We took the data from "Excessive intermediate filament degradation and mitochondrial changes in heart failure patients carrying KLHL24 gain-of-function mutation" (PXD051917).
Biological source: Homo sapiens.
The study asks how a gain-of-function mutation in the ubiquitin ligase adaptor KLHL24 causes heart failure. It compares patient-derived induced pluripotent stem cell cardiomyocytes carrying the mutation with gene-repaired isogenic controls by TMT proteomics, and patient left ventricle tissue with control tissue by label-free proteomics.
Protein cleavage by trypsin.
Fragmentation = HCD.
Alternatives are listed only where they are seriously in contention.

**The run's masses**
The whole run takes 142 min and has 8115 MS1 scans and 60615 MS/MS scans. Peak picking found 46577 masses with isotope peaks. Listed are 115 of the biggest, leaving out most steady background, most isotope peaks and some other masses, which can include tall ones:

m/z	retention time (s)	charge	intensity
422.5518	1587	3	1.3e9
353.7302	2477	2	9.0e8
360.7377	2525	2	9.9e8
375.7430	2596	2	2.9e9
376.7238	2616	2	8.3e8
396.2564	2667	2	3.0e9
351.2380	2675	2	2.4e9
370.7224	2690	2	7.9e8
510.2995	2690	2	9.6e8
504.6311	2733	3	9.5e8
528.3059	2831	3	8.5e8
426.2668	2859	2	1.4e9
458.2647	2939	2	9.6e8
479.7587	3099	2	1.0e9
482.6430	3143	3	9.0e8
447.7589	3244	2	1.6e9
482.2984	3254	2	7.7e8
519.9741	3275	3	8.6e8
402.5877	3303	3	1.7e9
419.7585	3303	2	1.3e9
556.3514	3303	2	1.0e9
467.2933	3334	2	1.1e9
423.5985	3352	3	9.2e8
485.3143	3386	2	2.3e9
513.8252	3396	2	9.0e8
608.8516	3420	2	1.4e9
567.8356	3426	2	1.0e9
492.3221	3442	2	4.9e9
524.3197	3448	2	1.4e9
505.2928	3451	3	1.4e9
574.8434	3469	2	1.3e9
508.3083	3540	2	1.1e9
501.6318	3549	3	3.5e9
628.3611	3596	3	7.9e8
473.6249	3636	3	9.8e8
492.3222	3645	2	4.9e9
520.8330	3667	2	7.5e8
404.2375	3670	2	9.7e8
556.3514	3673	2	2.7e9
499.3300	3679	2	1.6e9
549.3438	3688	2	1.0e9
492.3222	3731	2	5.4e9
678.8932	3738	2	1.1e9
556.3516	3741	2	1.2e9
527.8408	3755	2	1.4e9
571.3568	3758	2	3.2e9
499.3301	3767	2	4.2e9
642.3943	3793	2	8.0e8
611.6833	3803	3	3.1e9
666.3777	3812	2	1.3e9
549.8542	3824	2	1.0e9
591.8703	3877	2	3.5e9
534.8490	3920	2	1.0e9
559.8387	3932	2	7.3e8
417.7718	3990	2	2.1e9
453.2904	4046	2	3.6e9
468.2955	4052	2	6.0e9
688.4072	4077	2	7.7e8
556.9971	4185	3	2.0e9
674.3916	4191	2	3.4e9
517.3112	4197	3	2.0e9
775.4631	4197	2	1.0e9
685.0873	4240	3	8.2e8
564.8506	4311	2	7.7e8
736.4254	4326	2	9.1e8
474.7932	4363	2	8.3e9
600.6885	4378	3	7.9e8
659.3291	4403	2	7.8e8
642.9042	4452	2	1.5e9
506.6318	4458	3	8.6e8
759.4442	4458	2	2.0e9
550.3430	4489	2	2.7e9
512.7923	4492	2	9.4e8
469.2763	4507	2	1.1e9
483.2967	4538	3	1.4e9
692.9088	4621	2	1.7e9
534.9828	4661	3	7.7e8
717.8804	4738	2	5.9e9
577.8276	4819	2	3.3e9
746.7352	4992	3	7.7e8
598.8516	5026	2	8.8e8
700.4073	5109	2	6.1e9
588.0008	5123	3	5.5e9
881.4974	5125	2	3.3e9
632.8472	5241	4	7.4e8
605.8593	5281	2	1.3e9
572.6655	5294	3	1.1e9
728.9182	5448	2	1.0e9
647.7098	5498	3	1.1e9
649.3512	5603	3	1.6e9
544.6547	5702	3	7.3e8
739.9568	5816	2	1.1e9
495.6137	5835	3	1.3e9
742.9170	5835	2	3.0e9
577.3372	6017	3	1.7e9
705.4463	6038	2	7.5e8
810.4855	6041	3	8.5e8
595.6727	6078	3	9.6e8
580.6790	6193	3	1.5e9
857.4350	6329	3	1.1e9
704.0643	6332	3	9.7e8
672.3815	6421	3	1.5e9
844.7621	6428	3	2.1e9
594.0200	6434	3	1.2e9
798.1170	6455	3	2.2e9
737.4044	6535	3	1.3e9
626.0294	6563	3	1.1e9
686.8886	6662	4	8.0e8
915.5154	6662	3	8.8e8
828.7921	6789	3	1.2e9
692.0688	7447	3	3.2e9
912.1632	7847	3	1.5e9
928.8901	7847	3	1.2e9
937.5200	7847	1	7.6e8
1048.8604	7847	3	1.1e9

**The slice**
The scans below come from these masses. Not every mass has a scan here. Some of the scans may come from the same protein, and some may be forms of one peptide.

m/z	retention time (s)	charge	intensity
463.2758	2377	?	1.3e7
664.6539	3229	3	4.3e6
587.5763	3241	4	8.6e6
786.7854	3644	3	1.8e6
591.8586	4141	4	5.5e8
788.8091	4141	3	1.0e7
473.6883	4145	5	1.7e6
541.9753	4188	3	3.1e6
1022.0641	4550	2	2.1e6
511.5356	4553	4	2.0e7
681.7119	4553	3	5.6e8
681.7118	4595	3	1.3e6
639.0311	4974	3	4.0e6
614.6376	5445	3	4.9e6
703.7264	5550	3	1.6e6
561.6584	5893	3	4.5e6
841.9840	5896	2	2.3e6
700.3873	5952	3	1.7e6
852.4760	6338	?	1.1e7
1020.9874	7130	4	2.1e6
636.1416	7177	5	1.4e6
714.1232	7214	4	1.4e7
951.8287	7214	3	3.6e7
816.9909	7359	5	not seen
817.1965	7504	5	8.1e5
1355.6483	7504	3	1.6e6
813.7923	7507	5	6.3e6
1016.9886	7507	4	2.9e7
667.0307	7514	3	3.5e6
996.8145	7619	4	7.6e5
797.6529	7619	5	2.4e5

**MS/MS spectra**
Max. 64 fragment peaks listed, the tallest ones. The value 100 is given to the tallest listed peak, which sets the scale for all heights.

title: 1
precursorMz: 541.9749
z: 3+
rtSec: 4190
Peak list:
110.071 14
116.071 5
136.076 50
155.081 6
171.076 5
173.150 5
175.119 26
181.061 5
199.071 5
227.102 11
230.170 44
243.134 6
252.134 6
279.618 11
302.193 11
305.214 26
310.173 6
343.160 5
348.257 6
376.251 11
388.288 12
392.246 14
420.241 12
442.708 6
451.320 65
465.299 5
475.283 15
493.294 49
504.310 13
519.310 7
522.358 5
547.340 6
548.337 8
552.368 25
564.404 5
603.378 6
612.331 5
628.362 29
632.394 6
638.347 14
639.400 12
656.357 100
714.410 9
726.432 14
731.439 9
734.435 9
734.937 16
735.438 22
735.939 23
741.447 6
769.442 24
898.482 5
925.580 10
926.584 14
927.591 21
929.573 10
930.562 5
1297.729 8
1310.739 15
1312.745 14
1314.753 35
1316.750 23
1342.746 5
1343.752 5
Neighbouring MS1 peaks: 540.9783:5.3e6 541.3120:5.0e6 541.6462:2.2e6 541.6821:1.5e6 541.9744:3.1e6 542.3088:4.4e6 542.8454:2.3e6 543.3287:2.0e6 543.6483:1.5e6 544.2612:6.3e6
Best candidate: [+304.2071]-STYIESSTK[+304.2071]
Conf.: near certain
From: Putative lipid scramblase CLPTM1 (CLPTM1, O96005)
Labelled peaks: Imm-Y (136.076); int IE (243.134); tag ion (305.214); b1 (392.246); y1 (451.320); a2 (465.299); b2-H2O (475.283); b2 (493.294); y2 (552.368); a3 (628.362); b3-H2O (638.347); y3 (639.400); b3 (656.357); y4 (726.432); a4 (741.447); b4 (769.442); b5 (898.482)

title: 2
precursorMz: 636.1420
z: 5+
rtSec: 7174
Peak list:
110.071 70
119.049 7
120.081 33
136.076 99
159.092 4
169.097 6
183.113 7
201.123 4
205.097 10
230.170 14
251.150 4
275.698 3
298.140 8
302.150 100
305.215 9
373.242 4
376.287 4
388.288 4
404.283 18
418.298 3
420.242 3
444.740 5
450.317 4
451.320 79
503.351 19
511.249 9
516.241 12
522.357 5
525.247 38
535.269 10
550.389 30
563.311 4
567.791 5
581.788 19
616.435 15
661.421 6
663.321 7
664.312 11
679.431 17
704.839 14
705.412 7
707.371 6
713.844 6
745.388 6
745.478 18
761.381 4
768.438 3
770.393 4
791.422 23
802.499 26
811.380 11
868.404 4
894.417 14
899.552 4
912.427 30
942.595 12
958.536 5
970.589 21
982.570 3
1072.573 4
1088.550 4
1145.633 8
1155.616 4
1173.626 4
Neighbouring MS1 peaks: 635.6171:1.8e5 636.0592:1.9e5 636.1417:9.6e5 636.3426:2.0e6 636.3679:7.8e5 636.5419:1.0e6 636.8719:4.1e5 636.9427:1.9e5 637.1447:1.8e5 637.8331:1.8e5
Best candidate: [+304.2071]-DDEFTHLYTLIVRPDNTYEVK[+304.2071]
Conf.: near certain
From: Calreticulin (CALR, P27797)
Labelled peaks: Imm-H (110.071); Imm-F (120.081); Imm-Y (136.076); int HL (251.150); y2^2 (275.698); tag ion (305.215); b1 (420.242); y1 (451.320); b6-H2O^2 (516.241); b6^2 (525.247); b2 (535.269); y2 (550.389); b7^2 (581.788); y3-H2O (661.421); b8^2 (663.321); b3 (664.312); y3 (679.431); b9-H2O^2 (704.839); b15^3 (707.371); b9^2 (713.844); b16^3 (745.388); b10-H2O^2 (761.381); b10^2 (770.393); b4 (811.380); b5-H2O (894.417); b5 (912.427)

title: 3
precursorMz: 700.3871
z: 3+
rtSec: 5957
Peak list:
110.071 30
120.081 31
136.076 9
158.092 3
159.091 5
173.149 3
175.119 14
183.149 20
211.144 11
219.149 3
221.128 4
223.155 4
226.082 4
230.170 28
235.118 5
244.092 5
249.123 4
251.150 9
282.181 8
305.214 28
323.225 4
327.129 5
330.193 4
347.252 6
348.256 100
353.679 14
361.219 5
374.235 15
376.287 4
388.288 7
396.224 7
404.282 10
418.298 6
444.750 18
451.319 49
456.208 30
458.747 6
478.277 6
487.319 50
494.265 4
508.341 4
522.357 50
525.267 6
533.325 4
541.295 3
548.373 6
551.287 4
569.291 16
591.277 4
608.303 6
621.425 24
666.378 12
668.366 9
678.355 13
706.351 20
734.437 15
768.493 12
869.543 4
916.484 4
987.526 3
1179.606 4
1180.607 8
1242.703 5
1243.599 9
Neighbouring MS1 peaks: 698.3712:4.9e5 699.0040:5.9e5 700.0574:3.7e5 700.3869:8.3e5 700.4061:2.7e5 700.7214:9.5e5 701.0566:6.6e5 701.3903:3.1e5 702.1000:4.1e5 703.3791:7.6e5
Best candidate: [+304.2071]-C[+47.9847]LHPLANETFVAK[+304.2071]
Conf.: very likely
From: Four and a half LIM domains protein 1 (FHL1, Q13642)
Labelled peaks: Imm-H (110.071); Imm-F (120.081); int PLA (282.181); tag ion (305.214); b3^2 (353.679); int PLAN (396.224); y1 (451.319); b1 (456.208); b5^2 (458.747); b6^2 (494.265); y2 (522.357); int PLANE (525.267); a2 (541.295); b7^2 (551.287); b2 (569.291); y3 (621.425); a3 (678.355); b3 (706.351); y4 (768.493); y5 (869.543); b5 (916.484); b6 (987.526)

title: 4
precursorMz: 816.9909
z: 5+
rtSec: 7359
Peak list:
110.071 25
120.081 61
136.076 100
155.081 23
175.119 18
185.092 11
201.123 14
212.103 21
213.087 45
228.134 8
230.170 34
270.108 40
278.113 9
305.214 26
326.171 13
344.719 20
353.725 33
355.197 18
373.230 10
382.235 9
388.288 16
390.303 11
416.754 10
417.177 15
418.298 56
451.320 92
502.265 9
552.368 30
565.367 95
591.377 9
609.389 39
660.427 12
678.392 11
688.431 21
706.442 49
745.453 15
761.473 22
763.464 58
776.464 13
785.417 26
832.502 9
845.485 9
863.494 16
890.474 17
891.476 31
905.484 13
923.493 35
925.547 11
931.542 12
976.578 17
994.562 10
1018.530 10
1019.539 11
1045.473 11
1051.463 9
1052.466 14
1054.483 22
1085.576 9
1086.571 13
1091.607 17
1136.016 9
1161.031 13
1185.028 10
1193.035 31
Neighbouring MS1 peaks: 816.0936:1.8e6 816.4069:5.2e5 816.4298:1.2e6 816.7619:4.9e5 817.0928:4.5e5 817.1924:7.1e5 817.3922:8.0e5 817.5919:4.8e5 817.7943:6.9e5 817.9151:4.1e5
Best candidate: [+304.2071]-LFPNSLDQTDM[+15.9949]HGDSEYNIMFGPDIC[+57.0215]GPGTK[+304.2071]
Conf.: near certain
From: Calreticulin (CALR, P27797)
Labelled peaks: Imm-H (110.071); Imm-F (120.081); Imm-Y (136.076); int GP (155.081); int PD-CO (185.092); int SL (201.123); int PN (212.103); int PD (213.087); int NI (228.134); int GPD (270.108); int YN (278.113); tag ion (305.214); int PDI (326.171); y4-H2O^2 (344.719); y4^2 (353.725); y5-H2O^2 (373.230); y5^2 (382.235); a1 (390.303); int FGPD (417.177); b1 (418.298); y1 (451.320); y2 (552.368); b2 (565.367); y3-H2O (591.377); y3 (609.389); y4-H2O (688.431); y4 (706.442); y5-H2O (745.453); y5 (763.464); b4 (776.464); b5-H2O (845.485); b5 (863.494); y6-H2O (905.484); y6 (923.493); b6 (976.578); b16-H2O^2 (1045.473); b16^2 (1054.483); b7 (1091.607); b17^2 (1136.016); b18^2 (1193.035)

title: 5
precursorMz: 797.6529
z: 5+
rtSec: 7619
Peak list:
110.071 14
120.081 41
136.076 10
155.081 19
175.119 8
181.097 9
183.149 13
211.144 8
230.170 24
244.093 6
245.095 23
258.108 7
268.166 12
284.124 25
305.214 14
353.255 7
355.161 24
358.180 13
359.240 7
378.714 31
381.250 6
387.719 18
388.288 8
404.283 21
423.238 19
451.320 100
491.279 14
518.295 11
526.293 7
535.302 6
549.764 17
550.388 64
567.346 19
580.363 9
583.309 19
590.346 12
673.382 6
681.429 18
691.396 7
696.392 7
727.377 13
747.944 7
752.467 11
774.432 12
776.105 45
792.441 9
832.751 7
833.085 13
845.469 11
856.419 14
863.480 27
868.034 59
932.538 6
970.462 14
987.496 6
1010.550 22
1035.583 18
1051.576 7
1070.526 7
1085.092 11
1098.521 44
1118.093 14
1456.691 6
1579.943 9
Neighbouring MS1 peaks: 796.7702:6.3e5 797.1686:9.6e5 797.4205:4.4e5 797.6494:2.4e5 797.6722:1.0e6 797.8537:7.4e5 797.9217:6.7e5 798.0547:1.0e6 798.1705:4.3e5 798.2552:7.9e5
Best candidate: [+304.2071]-ADVTTAFPTLGTDQVSELVPGK[+304.2071]EELNIVK[+304.2071]
Conf.: very likely
From: Eukaryotic translation initiation factor 2D (EIF2D, P41214)
Labelled peaks: Imm-F (120.081); tag ion (305.214); y1 (451.320); b2 (491.279); y2 (550.388); b3 (590.346); b4-H2O (673.382); b4 (691.396); b5-H2O (774.432); b5 (792.441); b6-H2O (845.469); b6 (863.480); y10^2 (868.034); b7 (1010.550)
Probably mixed in: [+304.2071]-VYC[+57.0215]ENQPM[+15.9949]LPIGLSDIPGEAMVK[+304.2071] [z=4] - b2 (567.346); y3 (681.429); b3 (727.377); y4 (752.467); b4 (856.419); b5 (970.462); y7 (1035.583); b6 (1098.521)

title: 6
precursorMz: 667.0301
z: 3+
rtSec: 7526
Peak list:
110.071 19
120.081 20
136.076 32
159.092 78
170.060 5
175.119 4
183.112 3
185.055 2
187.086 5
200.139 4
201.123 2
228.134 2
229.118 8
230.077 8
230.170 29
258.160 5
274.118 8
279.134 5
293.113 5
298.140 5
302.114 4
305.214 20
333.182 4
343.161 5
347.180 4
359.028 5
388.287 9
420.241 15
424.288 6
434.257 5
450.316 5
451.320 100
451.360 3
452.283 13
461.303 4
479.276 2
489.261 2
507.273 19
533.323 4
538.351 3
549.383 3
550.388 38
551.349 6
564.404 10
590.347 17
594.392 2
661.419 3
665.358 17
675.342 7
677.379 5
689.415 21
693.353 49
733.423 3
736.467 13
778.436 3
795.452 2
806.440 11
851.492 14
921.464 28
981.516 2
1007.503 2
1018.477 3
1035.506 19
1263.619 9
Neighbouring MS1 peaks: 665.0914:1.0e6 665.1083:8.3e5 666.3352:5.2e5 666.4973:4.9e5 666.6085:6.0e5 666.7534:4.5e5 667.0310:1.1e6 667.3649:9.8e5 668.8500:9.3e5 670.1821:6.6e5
Best candidate: [+304.2071]-DSWLDNIDWVK[+304.2071]
Conf.: near certain
From: CD2 antigen cytoplasmic tail-binding protein 2 (CD2BP2, O95400)
Labelled peaks: Imm-W (159.092); int NI-CO (200.139); int LD-CO (201.123); int NI (228.134); int LD (229.118); int DN (230.077); int SW (274.118); int DW (302.114); tag ion (305.214); int LDN (343.161); b1 (420.241); y1 (451.320); a2 (479.276); b2-H2O (489.261); b2 (507.273); y2 (550.388); a3 (665.358); b3-H2O (675.342); b3 (693.353); y3 (736.467); a4 (778.436); b4 (806.440); y4 (851.492); b5 (921.464); b6-NH3 (1018.477); b6 (1035.506); b8 (1263.619)

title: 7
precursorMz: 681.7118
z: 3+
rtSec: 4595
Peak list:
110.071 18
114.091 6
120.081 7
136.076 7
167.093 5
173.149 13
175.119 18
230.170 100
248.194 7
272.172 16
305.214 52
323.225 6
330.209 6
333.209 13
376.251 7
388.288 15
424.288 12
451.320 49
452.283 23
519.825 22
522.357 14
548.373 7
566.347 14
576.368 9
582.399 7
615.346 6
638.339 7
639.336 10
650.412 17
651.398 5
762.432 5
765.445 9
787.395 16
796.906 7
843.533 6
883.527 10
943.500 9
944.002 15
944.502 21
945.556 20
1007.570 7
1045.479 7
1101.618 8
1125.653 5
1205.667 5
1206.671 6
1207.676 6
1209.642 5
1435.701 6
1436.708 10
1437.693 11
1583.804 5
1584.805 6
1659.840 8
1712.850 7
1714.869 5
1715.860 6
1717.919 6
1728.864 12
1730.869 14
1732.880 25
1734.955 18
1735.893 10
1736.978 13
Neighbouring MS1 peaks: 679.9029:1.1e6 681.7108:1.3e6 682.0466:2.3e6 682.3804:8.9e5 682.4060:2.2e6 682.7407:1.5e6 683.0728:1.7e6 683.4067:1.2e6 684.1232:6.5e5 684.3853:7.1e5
Best candidate: [+304.2071]-FYGDEEK[+304.2071]DK[+304.2071]
Conf.: near certain
From: Calreticulin (CALR, P27797)
Labelled peaks: Imm-F (120.081); Imm-Y (136.076); tag ion (305.214); a1 (424.288); y1 (451.320); b1 (452.283); y2 (566.347); b2 (615.346); b4 (787.395); b8^2 (796.906); b6 (1045.479)

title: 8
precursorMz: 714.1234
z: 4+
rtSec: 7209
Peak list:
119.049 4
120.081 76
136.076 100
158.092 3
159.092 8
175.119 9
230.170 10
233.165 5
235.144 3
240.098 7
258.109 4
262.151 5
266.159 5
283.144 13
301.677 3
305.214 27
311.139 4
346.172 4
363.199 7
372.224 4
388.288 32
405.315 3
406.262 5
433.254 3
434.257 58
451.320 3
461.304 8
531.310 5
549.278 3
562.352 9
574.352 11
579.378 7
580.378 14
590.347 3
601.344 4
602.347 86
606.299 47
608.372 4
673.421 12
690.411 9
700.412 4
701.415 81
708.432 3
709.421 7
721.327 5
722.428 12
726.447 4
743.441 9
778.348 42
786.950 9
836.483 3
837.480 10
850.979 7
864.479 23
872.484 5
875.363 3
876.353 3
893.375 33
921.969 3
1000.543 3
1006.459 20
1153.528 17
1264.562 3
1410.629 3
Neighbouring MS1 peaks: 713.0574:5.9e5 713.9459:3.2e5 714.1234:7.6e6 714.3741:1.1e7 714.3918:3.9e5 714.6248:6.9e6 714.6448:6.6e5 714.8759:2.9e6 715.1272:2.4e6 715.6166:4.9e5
Best candidate: [+304.2071]-EPAVYFK[+304.2071]EQFLDGDGWTSR
Conf.: near certain
From: Calreticulin (CALR, P27797)
Labelled peaks: Imm-F (120.081); Imm-Y (136.076); y1-NH3 (158.092); Imm-W (159.092); y1 (175.119); int EQ-H2O (240.098); int EQ (258.109); y2 (262.151); int YF-CO (283.144); tag ion (305.214); int YF (311.139); y3-NH3 (346.172); y3 (363.199); a1 (406.262); b1 (434.257); b2 (531.310); y4 (549.278); int K[+304.2071]E (562.352); a3 (574.352); int FK[+304.2071] (580.378); b3 (602.347); y5 (606.299); a4 (673.421); int K[+304.2071]EQ (690.411); b4 (701.415); int FK[+304.2071]E (709.421); y6 (721.327); b7^2 (722.428); int YFK[+304.2071] (743.441); y7 (778.348); b8^2 (786.950); a5 (836.483); int FK[+304.2071]EQ (837.480); b9^2 (850.979); b5 (864.479); int YFK[+304.2071]E (872.484); y8-H2O (875.363); y8-NH3 (876.353); y8 (893.375); y13^2 (921.969); y9 (1006.459); y10 (1153.528); y11-NH3 (1264.562); y12 (1410.629)

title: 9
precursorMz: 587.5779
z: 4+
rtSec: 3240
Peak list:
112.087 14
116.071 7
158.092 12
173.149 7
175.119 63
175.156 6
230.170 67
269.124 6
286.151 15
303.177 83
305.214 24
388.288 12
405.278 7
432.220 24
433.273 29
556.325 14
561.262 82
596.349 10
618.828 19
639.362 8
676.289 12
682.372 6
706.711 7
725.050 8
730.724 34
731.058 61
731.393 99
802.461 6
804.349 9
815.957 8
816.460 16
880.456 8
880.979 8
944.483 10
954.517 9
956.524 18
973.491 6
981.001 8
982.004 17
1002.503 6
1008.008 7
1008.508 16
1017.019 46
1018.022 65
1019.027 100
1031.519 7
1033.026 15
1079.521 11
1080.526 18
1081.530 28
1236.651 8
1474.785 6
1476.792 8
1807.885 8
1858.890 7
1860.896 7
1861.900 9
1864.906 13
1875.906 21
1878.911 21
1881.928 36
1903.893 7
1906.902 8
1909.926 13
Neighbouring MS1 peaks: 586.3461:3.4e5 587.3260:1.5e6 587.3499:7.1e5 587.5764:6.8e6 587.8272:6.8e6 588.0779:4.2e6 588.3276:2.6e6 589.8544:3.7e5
Best candidate: [+304.2071]-QMK[+304.2071]DK[+304.2071]QDEEQR
Conf.: near certain
From: Calreticulin (CALR, P27797)
Labelled peaks: Imm-R-NH3 (112.087); y1-NH3 (158.092); y1 (175.119); y2-NH3 (286.151); y2 (303.177); tag ion (305.214); a1 (405.278); y3 (432.220); b1 (433.273); b4^2 (556.325); y4 (561.262); b7^3 (596.349); y7^2 (618.828); b8^3 (639.362); y5 (676.289); b9^3 (682.372); y6 (804.349); y7 (1236.651)

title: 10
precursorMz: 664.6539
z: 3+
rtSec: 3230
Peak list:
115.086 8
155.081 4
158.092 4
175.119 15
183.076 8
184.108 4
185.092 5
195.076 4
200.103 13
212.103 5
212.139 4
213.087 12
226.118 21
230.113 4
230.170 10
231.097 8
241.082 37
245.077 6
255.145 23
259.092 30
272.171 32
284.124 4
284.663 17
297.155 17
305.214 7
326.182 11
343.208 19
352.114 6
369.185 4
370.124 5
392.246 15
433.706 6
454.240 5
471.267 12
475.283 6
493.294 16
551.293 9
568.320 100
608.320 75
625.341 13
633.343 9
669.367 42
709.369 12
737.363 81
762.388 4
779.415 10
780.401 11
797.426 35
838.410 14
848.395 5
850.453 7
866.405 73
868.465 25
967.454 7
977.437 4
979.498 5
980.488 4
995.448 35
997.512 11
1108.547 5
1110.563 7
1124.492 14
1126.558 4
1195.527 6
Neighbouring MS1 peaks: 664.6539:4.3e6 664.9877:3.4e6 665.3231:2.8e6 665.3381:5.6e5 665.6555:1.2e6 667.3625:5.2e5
Best candidate: [+304.2071]-STDEEEEAQTPQAPR
Conf.: near certain
From: REST corepressor 3 (RCOR3, Q9P2K3)
Labelled peaks: y1-NH3 (158.092); y1 (175.119); int AQ (200.103); int QT-H2O (212.103); int PQ (226.118); int QT (230.113); int EE-CO (231.097); int EE-H2O (241.082); int DE (245.077); y2-NH3 (255.145); int EE (259.092); y2 (272.171); y5^2 (284.663); int PQA (297.155); tag ion (305.214); y3-NH3 (326.182); y3 (343.208); b1 (392.246); y4-NH3 (454.240); y4 (471.267); b2-H2O (475.283); b2 (493.294); y5-NH3 (551.293); y5 (568.320); b3 (608.320); y6 (669.367); a4 (709.369); b4 (737.363); y7-H2O (779.415); y7-NH3 (780.401); y7 (797.426); a5 (838.410); b5-H2O (848.395); y8-H2O (850.453); b5 (866.405); y8 (868.465); a6 (967.454); b6-H2O (977.437); y9-H2O (979.498); y9-NH3 (980.488); b6 (995.448); y9 (997.512); y10-H2O (1108.547); b7 (1124.492); y10 (1126.558); b8 (1195.527)

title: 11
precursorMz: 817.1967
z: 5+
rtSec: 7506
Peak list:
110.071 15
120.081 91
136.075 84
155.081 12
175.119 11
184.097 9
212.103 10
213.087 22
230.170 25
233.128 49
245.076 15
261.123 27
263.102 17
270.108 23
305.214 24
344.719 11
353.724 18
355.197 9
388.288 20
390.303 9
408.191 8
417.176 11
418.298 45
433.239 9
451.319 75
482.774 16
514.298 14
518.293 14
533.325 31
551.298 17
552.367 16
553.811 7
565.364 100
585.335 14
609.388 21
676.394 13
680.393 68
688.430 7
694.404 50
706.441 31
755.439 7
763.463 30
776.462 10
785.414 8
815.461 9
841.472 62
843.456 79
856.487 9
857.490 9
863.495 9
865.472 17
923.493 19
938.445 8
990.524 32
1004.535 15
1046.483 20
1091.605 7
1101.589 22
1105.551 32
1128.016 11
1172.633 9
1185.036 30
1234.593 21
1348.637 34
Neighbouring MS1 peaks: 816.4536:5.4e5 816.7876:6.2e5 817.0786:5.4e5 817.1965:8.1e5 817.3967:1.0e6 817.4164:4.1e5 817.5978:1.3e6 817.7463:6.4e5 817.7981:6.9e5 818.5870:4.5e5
Best candidate: [+304.2071]-LFPNSLDQTDMHGDSEYNIM[+15.9949]FGPDIC[+57.0215]GPGTK[+304.2071] with an M+1 precursor
Conf.: likely
Alternative assignments: [+304.2071]-LFPNSLDQTDMHGDSEYNIMFGP[+15.9949]DIC[+57.0215]GPGTK[+304.2071] with an M+1 precursor, long shot
From: Calreticulin (CALR, P27797)
Labelled peaks for the first candidate: Imm-H (110.071); Imm-F (120.081); Imm-Y (136.075); int GP (155.081); int PN (212.103); int PD (213.087); int GPD (270.108); tag ion (305.214); y4-H2O^2 (344.719); y4^2 (353.724); a1 (390.303); int FGPD (417.176); b1 (418.298); y1 (451.319); y2 (552.367); b2 (565.364); y3 (609.388); y4-H2O (688.430); y4 (706.441); y5 (763.463); b4 (776.462); b5 (863.495); y6 (923.493); b14^2 (938.445); b16^2 (1046.483); b7 (1091.605); b17^2 (1128.016); b18^2 (1185.036)

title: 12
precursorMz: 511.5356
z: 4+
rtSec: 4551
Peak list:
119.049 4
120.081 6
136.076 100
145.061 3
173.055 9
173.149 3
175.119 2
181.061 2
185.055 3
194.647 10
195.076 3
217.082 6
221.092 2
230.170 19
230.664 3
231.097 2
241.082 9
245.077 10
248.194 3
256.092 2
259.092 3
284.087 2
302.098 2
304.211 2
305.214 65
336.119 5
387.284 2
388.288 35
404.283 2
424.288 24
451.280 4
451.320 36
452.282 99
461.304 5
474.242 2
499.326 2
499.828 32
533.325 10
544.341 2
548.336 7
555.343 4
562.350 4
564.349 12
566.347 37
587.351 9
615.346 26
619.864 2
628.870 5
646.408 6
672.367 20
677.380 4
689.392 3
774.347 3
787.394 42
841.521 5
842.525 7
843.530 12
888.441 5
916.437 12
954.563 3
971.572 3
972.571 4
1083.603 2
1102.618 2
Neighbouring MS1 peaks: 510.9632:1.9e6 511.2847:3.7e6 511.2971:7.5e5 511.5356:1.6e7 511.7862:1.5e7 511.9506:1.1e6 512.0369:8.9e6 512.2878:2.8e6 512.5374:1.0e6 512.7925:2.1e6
The same neutral mass as scan 7, at another charge. Recurring here: that scan's b1, b2, b4, y1 and y2.
Best candidate: [+304.2071]-FYGDEEK[+304.2071]DK[+304.2071]
Conf.: near certain
From: Calreticulin (CALR, P27797)
Labelled peaks: Imm-F (120.081); Imm-Y (136.076); int GD-CO (145.061); int GD (173.055); int DE-CO (217.082); int YG (221.092); int EE-CO (231.097); int EE-H2O (241.082); int DE (245.077); int EE (259.092); int GDE-H2O (284.087); int GDE (302.098); tag ion (305.214); int YGD (336.119); a1 (424.288); y1 (451.320); b1 (452.282); y3^2 (499.828); int EK[+304.2071]-H2O (544.341); y2-H2O (548.336); y4-H2O^2 (555.343); int EK[+304.2071] (562.350); y4^2 (564.349); y2 (566.347); a2 (587.351); b2 (615.346); y5-H2O^2 (619.864); y5^2 (628.870); b3 (672.367); y6-H2O^2 (677.380); b4 (787.394); a5 (888.441); b5 (916.437)

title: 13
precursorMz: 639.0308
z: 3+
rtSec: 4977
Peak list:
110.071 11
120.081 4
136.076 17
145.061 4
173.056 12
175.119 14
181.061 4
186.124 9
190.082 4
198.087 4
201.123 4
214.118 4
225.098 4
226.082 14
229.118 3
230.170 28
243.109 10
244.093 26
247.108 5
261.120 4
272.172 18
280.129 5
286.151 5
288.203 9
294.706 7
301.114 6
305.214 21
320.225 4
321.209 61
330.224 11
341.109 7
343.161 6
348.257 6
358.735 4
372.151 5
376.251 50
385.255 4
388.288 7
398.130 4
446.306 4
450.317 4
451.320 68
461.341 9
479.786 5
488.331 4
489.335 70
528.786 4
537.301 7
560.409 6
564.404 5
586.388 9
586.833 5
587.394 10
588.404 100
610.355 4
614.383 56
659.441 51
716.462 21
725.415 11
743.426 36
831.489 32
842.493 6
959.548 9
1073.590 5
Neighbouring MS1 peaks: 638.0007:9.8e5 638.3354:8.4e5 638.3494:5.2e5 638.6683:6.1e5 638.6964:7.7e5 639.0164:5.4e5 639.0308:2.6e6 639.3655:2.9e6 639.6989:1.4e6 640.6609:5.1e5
Best candidate: [+304.2071]-AIVAGDQNVEYK[+304.2071]
Conf.: near certain
From: Four and a half LIM domains protein 1 (FHL1, Q13642)
Labelled peaks: Imm-Y (136.076); int GD-CO (145.061); int GD (173.056); int NV-CO (186.124); int VE-CO (201.123); int NV (214.118); int VE (229.118); int QN (243.109); int DQ (244.093); int GDQ (301.114); tag ion (305.214); int NVE (343.161); a1 (348.257); int AGDQ (372.151); b1 (376.251); y1 (451.320); a2 (461.341); b2 (489.335); a3 (560.409); b3 (588.404); y2 (614.383); b4 (659.441); b5 (716.462); y3-H2O (725.415); y3 (743.426); b6 (831.489); y4 (842.493); b7 (959.548); b8 (1073.590)

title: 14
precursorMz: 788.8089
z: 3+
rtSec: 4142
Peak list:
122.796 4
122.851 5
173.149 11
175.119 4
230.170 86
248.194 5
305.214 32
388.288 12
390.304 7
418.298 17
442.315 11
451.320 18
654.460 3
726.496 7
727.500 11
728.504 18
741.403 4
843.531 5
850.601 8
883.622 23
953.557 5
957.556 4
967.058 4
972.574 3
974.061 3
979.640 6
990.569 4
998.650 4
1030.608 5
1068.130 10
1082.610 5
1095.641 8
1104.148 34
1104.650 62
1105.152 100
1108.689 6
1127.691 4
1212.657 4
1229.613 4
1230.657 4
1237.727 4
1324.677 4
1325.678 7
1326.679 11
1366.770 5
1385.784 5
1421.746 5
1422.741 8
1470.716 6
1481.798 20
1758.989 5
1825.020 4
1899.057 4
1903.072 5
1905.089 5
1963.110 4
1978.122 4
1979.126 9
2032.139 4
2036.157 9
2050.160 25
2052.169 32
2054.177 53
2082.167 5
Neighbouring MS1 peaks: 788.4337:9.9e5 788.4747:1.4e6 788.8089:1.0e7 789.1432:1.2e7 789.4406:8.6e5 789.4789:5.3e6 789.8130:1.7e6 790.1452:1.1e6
Best candidate: [+304.2071]-LK[+304.2071]EEEEDK[+304.2071]K[+304.2071]
Conf.: near certain
From: Calreticulin (CALR, P27797)
Labelled peaks: tag ion (305.214); a1 (390.304); b1 (418.298); y2^2 (442.315); y1 (451.320); b7^2 (741.403); b2 (850.601); y2 (883.622); b8^2 (957.556); y8^2 (974.061); b3 (979.640); y3 (998.650); b4 (1108.689); y4 (1127.691); b5 (1237.727); b6 (1366.770); y6 (1385.784); b7 (1481.798)

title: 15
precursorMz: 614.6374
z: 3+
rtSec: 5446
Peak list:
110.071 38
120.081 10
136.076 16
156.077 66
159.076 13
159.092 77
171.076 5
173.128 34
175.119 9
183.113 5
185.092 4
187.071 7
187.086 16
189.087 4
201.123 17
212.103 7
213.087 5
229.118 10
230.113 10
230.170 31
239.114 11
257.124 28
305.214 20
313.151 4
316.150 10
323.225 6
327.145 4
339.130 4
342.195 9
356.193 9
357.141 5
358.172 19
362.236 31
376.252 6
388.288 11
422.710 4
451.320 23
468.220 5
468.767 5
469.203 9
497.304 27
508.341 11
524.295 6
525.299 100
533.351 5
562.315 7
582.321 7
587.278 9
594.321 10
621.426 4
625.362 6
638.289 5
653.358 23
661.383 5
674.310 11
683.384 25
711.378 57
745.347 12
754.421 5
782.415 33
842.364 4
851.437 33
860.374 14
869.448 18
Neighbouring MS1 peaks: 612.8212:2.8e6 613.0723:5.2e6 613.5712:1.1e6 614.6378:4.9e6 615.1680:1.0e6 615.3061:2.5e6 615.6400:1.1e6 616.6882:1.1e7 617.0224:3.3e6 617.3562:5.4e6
Best candidate: [+304.2071]-GYWASLDASTQTTH
Conf.: near certain
From: Poly(rC)-binding protein 1 (PCBP1, Q15365)
Labelled peaks: Imm-H (110.071); Imm-Y (136.076); y1 (156.077); int AS (159.076); Imm-W (159.092); int ST-H2O (171.076); int SL-CO (173.128); int SL-H2O (183.113); int DA (187.071); int ST (189.087); int SL (201.123); int TQ-H2O (212.103); int LD (229.118); int TQ (230.113); y2-H2O (239.114); y2 (257.124); tag ion (305.214); int SLD (316.150); y3 (358.172); b1 (362.236); y4-H2O (468.220); y4-NH3 (469.203); a2 (497.304); b2 (525.299); y5 (587.278); y6 (674.310); a3 (683.384); b3 (711.378); y7 (745.347); a4 (754.421); b4 (782.415); y8-H2O (842.364); b5-H2O (851.437); y8 (860.374); b5 (869.448)

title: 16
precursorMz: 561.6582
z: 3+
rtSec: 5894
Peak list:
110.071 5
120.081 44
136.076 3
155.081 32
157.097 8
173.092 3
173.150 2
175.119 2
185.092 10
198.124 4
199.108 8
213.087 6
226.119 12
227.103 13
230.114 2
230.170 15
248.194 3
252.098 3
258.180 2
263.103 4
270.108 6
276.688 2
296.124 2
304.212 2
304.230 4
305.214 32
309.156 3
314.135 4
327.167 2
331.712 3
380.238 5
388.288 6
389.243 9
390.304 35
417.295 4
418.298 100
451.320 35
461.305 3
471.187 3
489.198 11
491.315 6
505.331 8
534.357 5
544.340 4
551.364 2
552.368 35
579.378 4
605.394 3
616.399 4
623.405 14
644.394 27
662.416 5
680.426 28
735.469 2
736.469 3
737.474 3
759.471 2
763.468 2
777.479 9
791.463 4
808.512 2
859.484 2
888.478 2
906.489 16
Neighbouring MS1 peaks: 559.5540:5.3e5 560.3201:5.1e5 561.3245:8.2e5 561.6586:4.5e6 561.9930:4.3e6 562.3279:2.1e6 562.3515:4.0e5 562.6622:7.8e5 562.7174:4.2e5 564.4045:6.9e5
Best candidate: [+304.2071]-IPEFDPGATK[+304.2071]
Conf.: near certain
From: REST corepressor 3 (RCOR3, Q9P2K3)
Labelled peaks: Imm-F (120.081); int PG (155.081); int AT (173.092); int DP-CO (185.092); int PE-CO (199.108); int DP (213.087); int PGA (226.119); int PE (227.103); int GAT (230.114); int FD (263.103); int DPG (270.108); y2^2 (276.688); tag ion (305.214); int PGAT (327.167); y4-H2O^2 (331.712); y5-H2O^2 (380.238); y5^2 (389.243); a1 (390.304); b1 (418.298); y1 (451.320); int PEFD (489.198); y2-H2O (534.357); y2 (552.368); y3-H2O (605.394); a3 (616.399); y3 (623.405); b3 (644.394); y4-H2O (662.416); y4 (680.426); y5-H2O (759.471); a4 (763.468); y5 (777.479); b4 (791.463); b5-H2O (888.478); b5 (906.489)

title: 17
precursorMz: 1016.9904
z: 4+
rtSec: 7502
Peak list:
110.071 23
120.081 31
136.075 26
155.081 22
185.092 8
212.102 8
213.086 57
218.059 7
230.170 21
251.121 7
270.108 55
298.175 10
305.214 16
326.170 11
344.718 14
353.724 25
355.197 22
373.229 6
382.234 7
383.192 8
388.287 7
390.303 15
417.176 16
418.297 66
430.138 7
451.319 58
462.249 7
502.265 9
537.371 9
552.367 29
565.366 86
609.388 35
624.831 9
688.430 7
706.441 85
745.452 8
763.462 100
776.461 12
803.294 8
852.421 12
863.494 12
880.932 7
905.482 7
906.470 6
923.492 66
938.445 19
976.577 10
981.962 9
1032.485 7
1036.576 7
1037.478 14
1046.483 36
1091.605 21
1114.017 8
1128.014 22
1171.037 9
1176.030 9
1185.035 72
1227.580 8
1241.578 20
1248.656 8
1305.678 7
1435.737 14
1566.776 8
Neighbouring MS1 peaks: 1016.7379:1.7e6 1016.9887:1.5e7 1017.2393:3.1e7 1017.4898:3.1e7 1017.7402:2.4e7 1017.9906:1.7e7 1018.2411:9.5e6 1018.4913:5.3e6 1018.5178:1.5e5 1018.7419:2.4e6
Compared with scan 4, this peptide measures about 15.99 Da lighter. The peaks in common include scan 4's y1, y2, y3, y4, y4^2, y5, y5^2 and y6. Moved by the same mass, divided by the ion's charge: scan 4's b16^2 to 1046.483, b17^2 to 1128.014, b18^2 to 1185.035.
Best candidate: [+304.2071]-LFPNSLDQTDMHGDSEYNIMFGPDIC[+57.0215]GPGTK[+304.2071]
Conf.: near certain
From: Calreticulin (CALR, P27797)
Labelled peaks: Imm-H (110.071); Imm-F (120.081); Imm-Y (136.075); int GP (155.081); int PD-CO (185.092); int PN (212.102); int PD (213.086); int C[+57.0215]G (218.059); int GPD (270.108); tag ion (305.214); int PDI (326.170); y4-H2O^2 (344.718); y4^2 (353.724); y5-H2O^2 (373.229); y5^2 (382.234); int GPDI (383.192); a1 (390.303); int FGPD (417.176); b1 (418.297); y1 (451.319); y6^2 (462.249); a2 (537.371); y2 (552.367); b2 (565.366); y3 (609.388); y9^2 (624.831); y4-H2O (688.430); y4 (706.441); y5-H2O (745.452); y5 (763.462); b4 (776.461); b12^2 (852.421); b5 (863.494); b13^2 (880.932); y6-H2O (905.482); y6-NH3 (906.470); y6 (923.492); b14^2 (938.445); b6 (976.577); b15^2 (981.962); y7 (1036.576); b16-H2O^2 (1037.478); b16^2 (1046.483); b7 (1091.605); b17^2 (1128.014); b18-H2O^2 (1176.030); b18^2 (1185.035); b19^2 (1241.578); y9 (1248.656); y10 (1305.678); b10 (1435.737); b11 (1566.776)

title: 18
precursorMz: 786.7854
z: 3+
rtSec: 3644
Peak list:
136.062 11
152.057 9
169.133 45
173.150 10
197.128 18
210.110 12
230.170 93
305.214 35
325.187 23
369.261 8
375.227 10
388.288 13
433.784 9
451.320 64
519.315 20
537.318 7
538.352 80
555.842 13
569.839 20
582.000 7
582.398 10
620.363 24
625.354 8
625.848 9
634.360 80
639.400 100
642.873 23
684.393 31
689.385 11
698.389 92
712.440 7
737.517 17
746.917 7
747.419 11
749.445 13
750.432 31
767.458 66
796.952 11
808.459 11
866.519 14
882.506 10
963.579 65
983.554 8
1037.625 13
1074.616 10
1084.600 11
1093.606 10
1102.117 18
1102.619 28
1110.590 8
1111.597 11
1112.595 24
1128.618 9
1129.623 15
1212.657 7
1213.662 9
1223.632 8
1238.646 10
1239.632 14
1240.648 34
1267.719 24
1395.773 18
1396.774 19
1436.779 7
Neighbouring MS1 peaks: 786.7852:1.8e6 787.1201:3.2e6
Best candidate: [+304.2071]-K[+304.2071]EGNTEQPVQTSK[+304.2071]
Conf.: near certain
From: REST corepressor 3 (RCOR3, Q9P2K3)
Labelled peaks: int PV-CO (169.133); int PV (197.128); tag ion (305.214); int QPV (325.187); b1^2 (369.261); y4-H2O^2 (375.227); b2^2 (433.784); y1 (451.320); b4^2 (519.315); y7-H2O^2 (537.318); y2 (538.352); b5^2 (569.839); b6-H2O^2 (625.354); b6-NH3^2 (625.848); b6^2 (634.360); y3 (639.400); b7-H2O^2 (689.385); b7^2 (698.389); b1 (737.517); b8^2 (746.917); b8^2 isotope (747.419); y4-H2O (749.445); y4-NH3 (750.432); y4 (767.458); y5 (866.519); y6 (963.579); b4 (1037.625); y7-NH3 (1074.616); b6 (1267.719); b7 (1395.773); b7 isotope (1396.774)

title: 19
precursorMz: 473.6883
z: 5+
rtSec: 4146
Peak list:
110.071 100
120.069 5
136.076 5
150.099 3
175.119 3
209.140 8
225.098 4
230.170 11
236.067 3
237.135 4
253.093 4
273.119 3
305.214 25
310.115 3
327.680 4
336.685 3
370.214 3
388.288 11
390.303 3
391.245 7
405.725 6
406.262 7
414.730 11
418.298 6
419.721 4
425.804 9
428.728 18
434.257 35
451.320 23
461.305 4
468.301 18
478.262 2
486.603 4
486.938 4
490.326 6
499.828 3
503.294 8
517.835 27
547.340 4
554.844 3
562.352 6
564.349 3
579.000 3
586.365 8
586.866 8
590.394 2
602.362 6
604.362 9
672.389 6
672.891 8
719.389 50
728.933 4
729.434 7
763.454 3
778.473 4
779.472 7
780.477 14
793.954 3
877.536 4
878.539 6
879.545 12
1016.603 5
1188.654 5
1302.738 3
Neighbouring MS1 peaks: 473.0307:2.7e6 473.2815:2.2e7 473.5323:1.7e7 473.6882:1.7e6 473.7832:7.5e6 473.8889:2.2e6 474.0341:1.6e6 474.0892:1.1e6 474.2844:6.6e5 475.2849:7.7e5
Best candidate: [+304.2071]-LK[+304.2071]EEEEDK[+304.2071]K[+304.2071]
Conf.: very likely
From: Calreticulin (CALR, P27797)
Labelled peaks: tag ion (305.214); a1 (390.303); b1 (418.298); b2^2 (425.804); y1 (451.320); b3^2 (490.326); y3^2 (499.828); b4^2 (554.844); y4^2 (564.349)

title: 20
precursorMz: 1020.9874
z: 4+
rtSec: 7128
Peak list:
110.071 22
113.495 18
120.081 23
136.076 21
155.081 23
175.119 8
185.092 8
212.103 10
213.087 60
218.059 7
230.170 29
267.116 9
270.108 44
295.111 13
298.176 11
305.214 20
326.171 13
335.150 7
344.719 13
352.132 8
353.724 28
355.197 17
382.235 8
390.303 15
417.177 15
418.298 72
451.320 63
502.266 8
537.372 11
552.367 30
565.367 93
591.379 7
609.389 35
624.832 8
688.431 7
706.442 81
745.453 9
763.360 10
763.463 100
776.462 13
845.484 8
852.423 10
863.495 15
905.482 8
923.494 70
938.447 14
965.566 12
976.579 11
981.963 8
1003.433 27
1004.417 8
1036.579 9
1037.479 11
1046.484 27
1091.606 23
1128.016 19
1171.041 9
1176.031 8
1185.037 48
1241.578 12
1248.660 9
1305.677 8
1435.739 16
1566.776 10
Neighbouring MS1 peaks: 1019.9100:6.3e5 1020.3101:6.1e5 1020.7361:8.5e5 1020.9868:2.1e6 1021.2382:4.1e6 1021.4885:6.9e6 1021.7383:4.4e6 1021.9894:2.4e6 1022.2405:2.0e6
Same neutral mass as scan 4, at another charge, but 4 min earlier. A modification may sit on another residue here, which would move the fragments between the two sites. Shared peaks include scan 4's y1, y2, y3, y4, y4^2, y5, y5^2 and y6.
Best candidate: [+304.2071]-LFPNSLDQTDMHGDSEYNIM[+15.9949]FGPDIC[+57.0215]GPGTK[+304.2071]
Conf.: near certain
From: Calreticulin (CALR, P27797)
Labelled peaks: Imm-H (110.071); Imm-F (120.081); Imm-Y (136.076); int GP (155.081); int PD-CO (185.092); int PN (212.103); int PD (213.087); int C[+57.0215]G (218.059); int M[+15.9949]F-CO (267.116); int GPD (270.108); int M[+15.9949]F (295.111); tag ion (305.214); int PDI (326.171); y4-H2O^2 (344.719); int M[+15.9949]FG (352.132); y4^2 (353.724); y5^2 (382.235); a1 (390.303); int FGPD (417.177); b1 (418.298); y1 (451.320); a2 (537.372); y2 (552.367); b2 (565.367); y3-H2O (591.379); y3 (609.389); y9^2 (624.832); y4-H2O (688.431); y4 (706.442); y5-H2O (745.453); y5 (763.463); b4 (776.462); b5-H2O (845.484); b12^2 (852.423); b5 (863.495); y6-H2O (905.482); y6 (923.494); b14^2 (938.447); b6 (976.579); b15^2 (981.963); y7 (1036.579); b16-H2O^2 (1037.479); b16^2 (1046.484); b7 (1091.606); b17^2 (1128.016); b18-H2O^2 (1176.031); b18^2 (1185.037); b19^2 (1241.578); y9 (1248.660); y10 (1305.677); b10 (1435.739); b11 (1566.776)

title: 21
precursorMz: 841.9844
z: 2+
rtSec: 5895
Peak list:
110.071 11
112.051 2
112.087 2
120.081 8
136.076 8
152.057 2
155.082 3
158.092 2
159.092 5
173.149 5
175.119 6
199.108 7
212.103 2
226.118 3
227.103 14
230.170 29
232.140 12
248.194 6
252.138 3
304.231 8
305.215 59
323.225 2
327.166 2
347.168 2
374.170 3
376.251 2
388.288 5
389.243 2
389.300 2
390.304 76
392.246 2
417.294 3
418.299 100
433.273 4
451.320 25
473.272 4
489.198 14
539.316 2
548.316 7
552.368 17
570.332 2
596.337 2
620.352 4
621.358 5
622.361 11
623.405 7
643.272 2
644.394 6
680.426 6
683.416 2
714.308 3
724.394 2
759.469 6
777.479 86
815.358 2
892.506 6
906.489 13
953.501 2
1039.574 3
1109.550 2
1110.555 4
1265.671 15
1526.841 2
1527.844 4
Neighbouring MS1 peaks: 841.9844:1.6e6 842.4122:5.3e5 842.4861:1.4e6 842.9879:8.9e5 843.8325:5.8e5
Same neutral mass as scan 16, in a different charge state and at about the same time. Shared peaks include that scan's b3, b5, y1, y2, y3, y4, y5 and y5^2.
Best candidate: [+304.2071]-IPEFDPGATK[+304.2071]
Conf.: near certain
From: REST corepressor 3 (RCOR3, Q9P2K3)
Labelled peaks: Imm-F (120.081); int PG (155.082); int PE-CO (199.108); int PGA (226.118); int PE (227.103); tag ion (305.215); int PGAT (327.166); int PEF (374.170); y5^2 (389.243); a1 (390.304); b1 (418.299); y1 (451.320); int PEFD (489.198); y2 (552.368); y3 (623.405); int PEFDPG (643.272); b3 (644.394); y4 (680.426); y5-H2O (759.469); y5 (777.479); y6 (892.506); b5 (906.489); y7 (1039.574); y9 (1265.671)

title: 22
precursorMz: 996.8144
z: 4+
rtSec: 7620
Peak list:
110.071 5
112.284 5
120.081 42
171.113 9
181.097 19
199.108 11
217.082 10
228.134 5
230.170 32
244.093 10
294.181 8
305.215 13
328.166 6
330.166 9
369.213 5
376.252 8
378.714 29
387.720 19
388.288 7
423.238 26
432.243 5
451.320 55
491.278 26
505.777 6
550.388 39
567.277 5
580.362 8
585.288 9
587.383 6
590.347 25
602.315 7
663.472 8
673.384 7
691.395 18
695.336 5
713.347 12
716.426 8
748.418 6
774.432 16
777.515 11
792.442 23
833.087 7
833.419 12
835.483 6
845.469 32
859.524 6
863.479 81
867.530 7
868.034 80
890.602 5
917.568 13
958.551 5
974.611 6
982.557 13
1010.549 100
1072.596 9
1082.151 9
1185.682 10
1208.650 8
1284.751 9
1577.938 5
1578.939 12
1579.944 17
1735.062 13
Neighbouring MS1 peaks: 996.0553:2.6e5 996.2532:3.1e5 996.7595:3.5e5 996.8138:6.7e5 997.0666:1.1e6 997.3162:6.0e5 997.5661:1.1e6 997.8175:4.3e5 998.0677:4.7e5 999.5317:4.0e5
Same neutral mass as scan 5, in a different charge state and at about the same time. Shared peaks include scan 5's b3, b4, b5, b6, b7, y1, y2 and y10^2.
Best candidate: [+304.2071]-ADVTTAFPTLGTDQVSELVPGK[+304.2071]EELNIVK[+304.2071]
Conf.: near certain
From: Eukaryotic translation initiation factor 2D (EIF2D, P41214)
Labelled peaks: Imm-F (120.081); int LG (171.113); int PT-H2O (181.097); int PT (199.108); int TD (217.082); int QV (228.134); int DQ (244.093); tag ion (305.215); int SEL (330.166); int PTLG (369.213); b1 (376.252); y1 (451.320); b2 (491.278); y2 (550.388); int PTLGTD (585.288); int PGK[+304.2071] (587.383); b3 (590.347); y3 (663.472); b4-H2O (673.384); b4 (691.395); int PGK[+304.2071]E (716.426); int GK[+304.2071]EE (748.418); b5-H2O (774.432); y4 (777.515); b5 (792.442); a6 (835.483); b6-H2O (845.469); y10-NH3^2 (859.524); b6 (863.479); y10^2 (868.034); y5 (890.602); y11^2 (917.568); int PGK[+304.2071]EEL (958.551); a7 (982.557); b7 (1010.549); y14^2 (1082.151); b9 (1208.650); y10 (1735.062)

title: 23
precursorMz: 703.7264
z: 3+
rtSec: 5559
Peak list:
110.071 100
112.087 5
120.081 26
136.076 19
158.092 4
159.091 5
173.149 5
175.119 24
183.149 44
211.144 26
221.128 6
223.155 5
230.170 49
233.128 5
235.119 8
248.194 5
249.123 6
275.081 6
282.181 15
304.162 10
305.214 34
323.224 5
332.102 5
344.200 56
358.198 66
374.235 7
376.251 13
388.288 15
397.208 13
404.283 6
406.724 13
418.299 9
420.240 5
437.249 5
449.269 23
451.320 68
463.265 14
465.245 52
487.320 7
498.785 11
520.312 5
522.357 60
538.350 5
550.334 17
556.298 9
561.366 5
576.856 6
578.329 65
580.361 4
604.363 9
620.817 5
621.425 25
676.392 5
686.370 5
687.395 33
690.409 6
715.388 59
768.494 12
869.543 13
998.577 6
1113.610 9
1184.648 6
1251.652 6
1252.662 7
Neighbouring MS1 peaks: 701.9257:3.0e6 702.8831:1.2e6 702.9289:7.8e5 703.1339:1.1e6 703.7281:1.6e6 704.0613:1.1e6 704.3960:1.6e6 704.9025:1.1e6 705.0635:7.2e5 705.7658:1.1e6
Against scan 3, this peptide measures about 10.02 Da heavier. Shared peaks include scan 3's y1, y2, y3, y4 and y5. Moved by the same mass, divided by the ion's charge: scan 3's b7^2 to 556.298.
Best candidate: [+304.2071]-C[+57.0215]LHPLAN[+0.9840]ETFVAK[+304.2071]
Conf.: near certain
From: Four and a half LIM domains protein 1 (FHL1, Q13642)
Labelled peaks: Imm-H (110.071); Imm-F (120.081); int PL-CO (183.149); int PL (211.144); int TF-CO (221.128); int HP (235.119); int TF (249.123); int PLA (282.181); tag ion (305.214); b3^2 (358.198); int PLAN[+0.9840] (397.208); b4^2 (406.724); a1 (437.249); y1 (451.320); b5^2 (463.265); b1 (465.245); b6^2 (498.785); y2 (522.357); a2 (550.334); b7^2 (556.298); b2 (578.329); b8^2 (620.817); y3 (621.425); a3 (687.395); b3 (715.388); y4 (768.494); y5 (869.543); y6 (998.577); y7 (1113.610); y8 (1184.648)

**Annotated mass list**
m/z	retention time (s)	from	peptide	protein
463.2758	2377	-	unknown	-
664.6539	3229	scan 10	[+304.2071]-STDEEEEAQTPQAPR	RCOR3
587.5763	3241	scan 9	[+304.2071]-QMK[+304.2071]DK[+304.2071]QDEEQR	CALR
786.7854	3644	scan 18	[+304.2071]-K[+304.2071]EGNTEQPVQTSK[+304.2071]	RCOR3
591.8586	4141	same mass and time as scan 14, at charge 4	[+304.2071]-LK[+304.2071]EEEEDK[+304.2071]K[+304.2071]	CALR
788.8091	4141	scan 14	[+304.2071]-LK[+304.2071]EEEEDK[+304.2071]K[+304.2071]	CALR
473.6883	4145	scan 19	[+304.2071]-LK[+304.2071]EEEEDK[+304.2071]K[+304.2071]	CALR
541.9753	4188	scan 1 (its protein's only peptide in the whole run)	[+304.2071]-STYIESSTK[+304.2071]	CLPTM1 (rests on one peptide)
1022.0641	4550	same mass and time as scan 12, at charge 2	[+304.2071]-FYGDEEK[+304.2071]DK[+304.2071]	CALR
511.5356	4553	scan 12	[+304.2071]-FYGDEEK[+304.2071]DK[+304.2071]	CALR
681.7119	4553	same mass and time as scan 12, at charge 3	[+304.2071]-FYGDEEK[+304.2071]DK[+304.2071]	CALR
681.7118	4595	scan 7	[+304.2071]-FYGDEEK[+304.2071]DK[+304.2071]	CALR
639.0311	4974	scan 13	[+304.2071]-AIVAGDQNVEYK[+304.2071]	FHL1
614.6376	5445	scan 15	[+304.2071]-GYWASLDASTQTTH	PCBP1
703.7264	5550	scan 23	[+304.2071]-C[+57.0215]LHPLAN[+0.9840]ETFVAK[+304.2071]	FHL1
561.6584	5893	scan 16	[+304.2071]-IPEFDPGATK[+304.2071]	RCOR3
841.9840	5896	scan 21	[+304.2071]-IPEFDPGATK[+304.2071]	RCOR3
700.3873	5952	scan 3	[+304.2071]-C[+47.9847]LHPLANETFVAK[+304.2071]	FHL1
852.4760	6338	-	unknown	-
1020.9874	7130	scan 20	[+304.2071]-LFPNSLDQTDMHGDSEYNIM[+15.9949]FGPDIC[+57.0215]GPGTK[+304.2071]	CALR
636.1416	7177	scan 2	[+304.2071]-DDEFTHLYTLIVRPDNTYEVK[+304.2071]	CALR
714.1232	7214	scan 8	[+304.2071]-EPAVYFK[+304.2071]EQFLDGDGWTSR	CALR
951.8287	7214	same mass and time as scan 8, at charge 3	[+304.2071]-EPAVYFK[+304.2071]EQFLDGDGWTSR	CALR
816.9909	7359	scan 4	[+304.2071]-LFPNSLDQTDM[+15.9949]HGDSEYNIMFGPDIC[+57.0215]GPGTK[+304.2071]	CALR
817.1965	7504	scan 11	[+304.2071]-LFPNSLDQTDMHGDSEYNIM[+15.9949]FGPDIC[+57.0215]GPGTK[+304.2071] with an M+1 precursor (site uncertain)	CALR
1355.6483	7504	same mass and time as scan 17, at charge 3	[+304.2071]-LFPNSLDQTDMHGDSEYNIMFGPDIC[+57.0215]GPGTK[+304.2071]	CALR
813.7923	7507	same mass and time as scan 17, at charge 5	[+304.2071]-LFPNSLDQTDMHGDSEYNIMFGPDIC[+57.0215]GPGTK[+304.2071]	CALR
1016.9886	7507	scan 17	[+304.2071]-LFPNSLDQTDMHGDSEYNIMFGPDIC[+57.0215]GPGTK[+304.2071]	CALR
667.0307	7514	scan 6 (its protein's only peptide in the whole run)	[+304.2071]-DSWLDNIDWVK[+304.2071]	CD2BP2 (rests on one peptide)
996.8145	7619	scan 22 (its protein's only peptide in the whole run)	[+304.2071]-ADVTTAFPTLGTDQVSELVPGK[+304.2071]EELNIVK[+304.2071]	EIF2D (rests on one peptide)
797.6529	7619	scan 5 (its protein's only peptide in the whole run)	[+304.2071]-ADVTTAFPTLGTDQVSELVPGK[+304.2071]EELNIVK[+304.2071]	EIF2D (rests on one peptide)

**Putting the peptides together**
- Scans 2, 4, 7, 8, 9, 11, 12, 14, 17, 19 and 20: 6 peptides of Calreticulin (CALR, P27797). These scans cover residues 18-36, 56-64, 112-142, 165-185 and 356-375 of its 417 residues.
- Scans 3, 13 and 23: 2 peptides of Four and a half LIM domains protein 1 (FHL1, Q13642). These scans cover residues 71-83 and 107-118 of its 323 residues.
- Scans 10, 16, 18 and 21: 3 peptides of REST corepressor 3 (RCOR3, Q9P2K3). These scans cover residues 11-20, 181-193 and 375-389 of its 495 residues.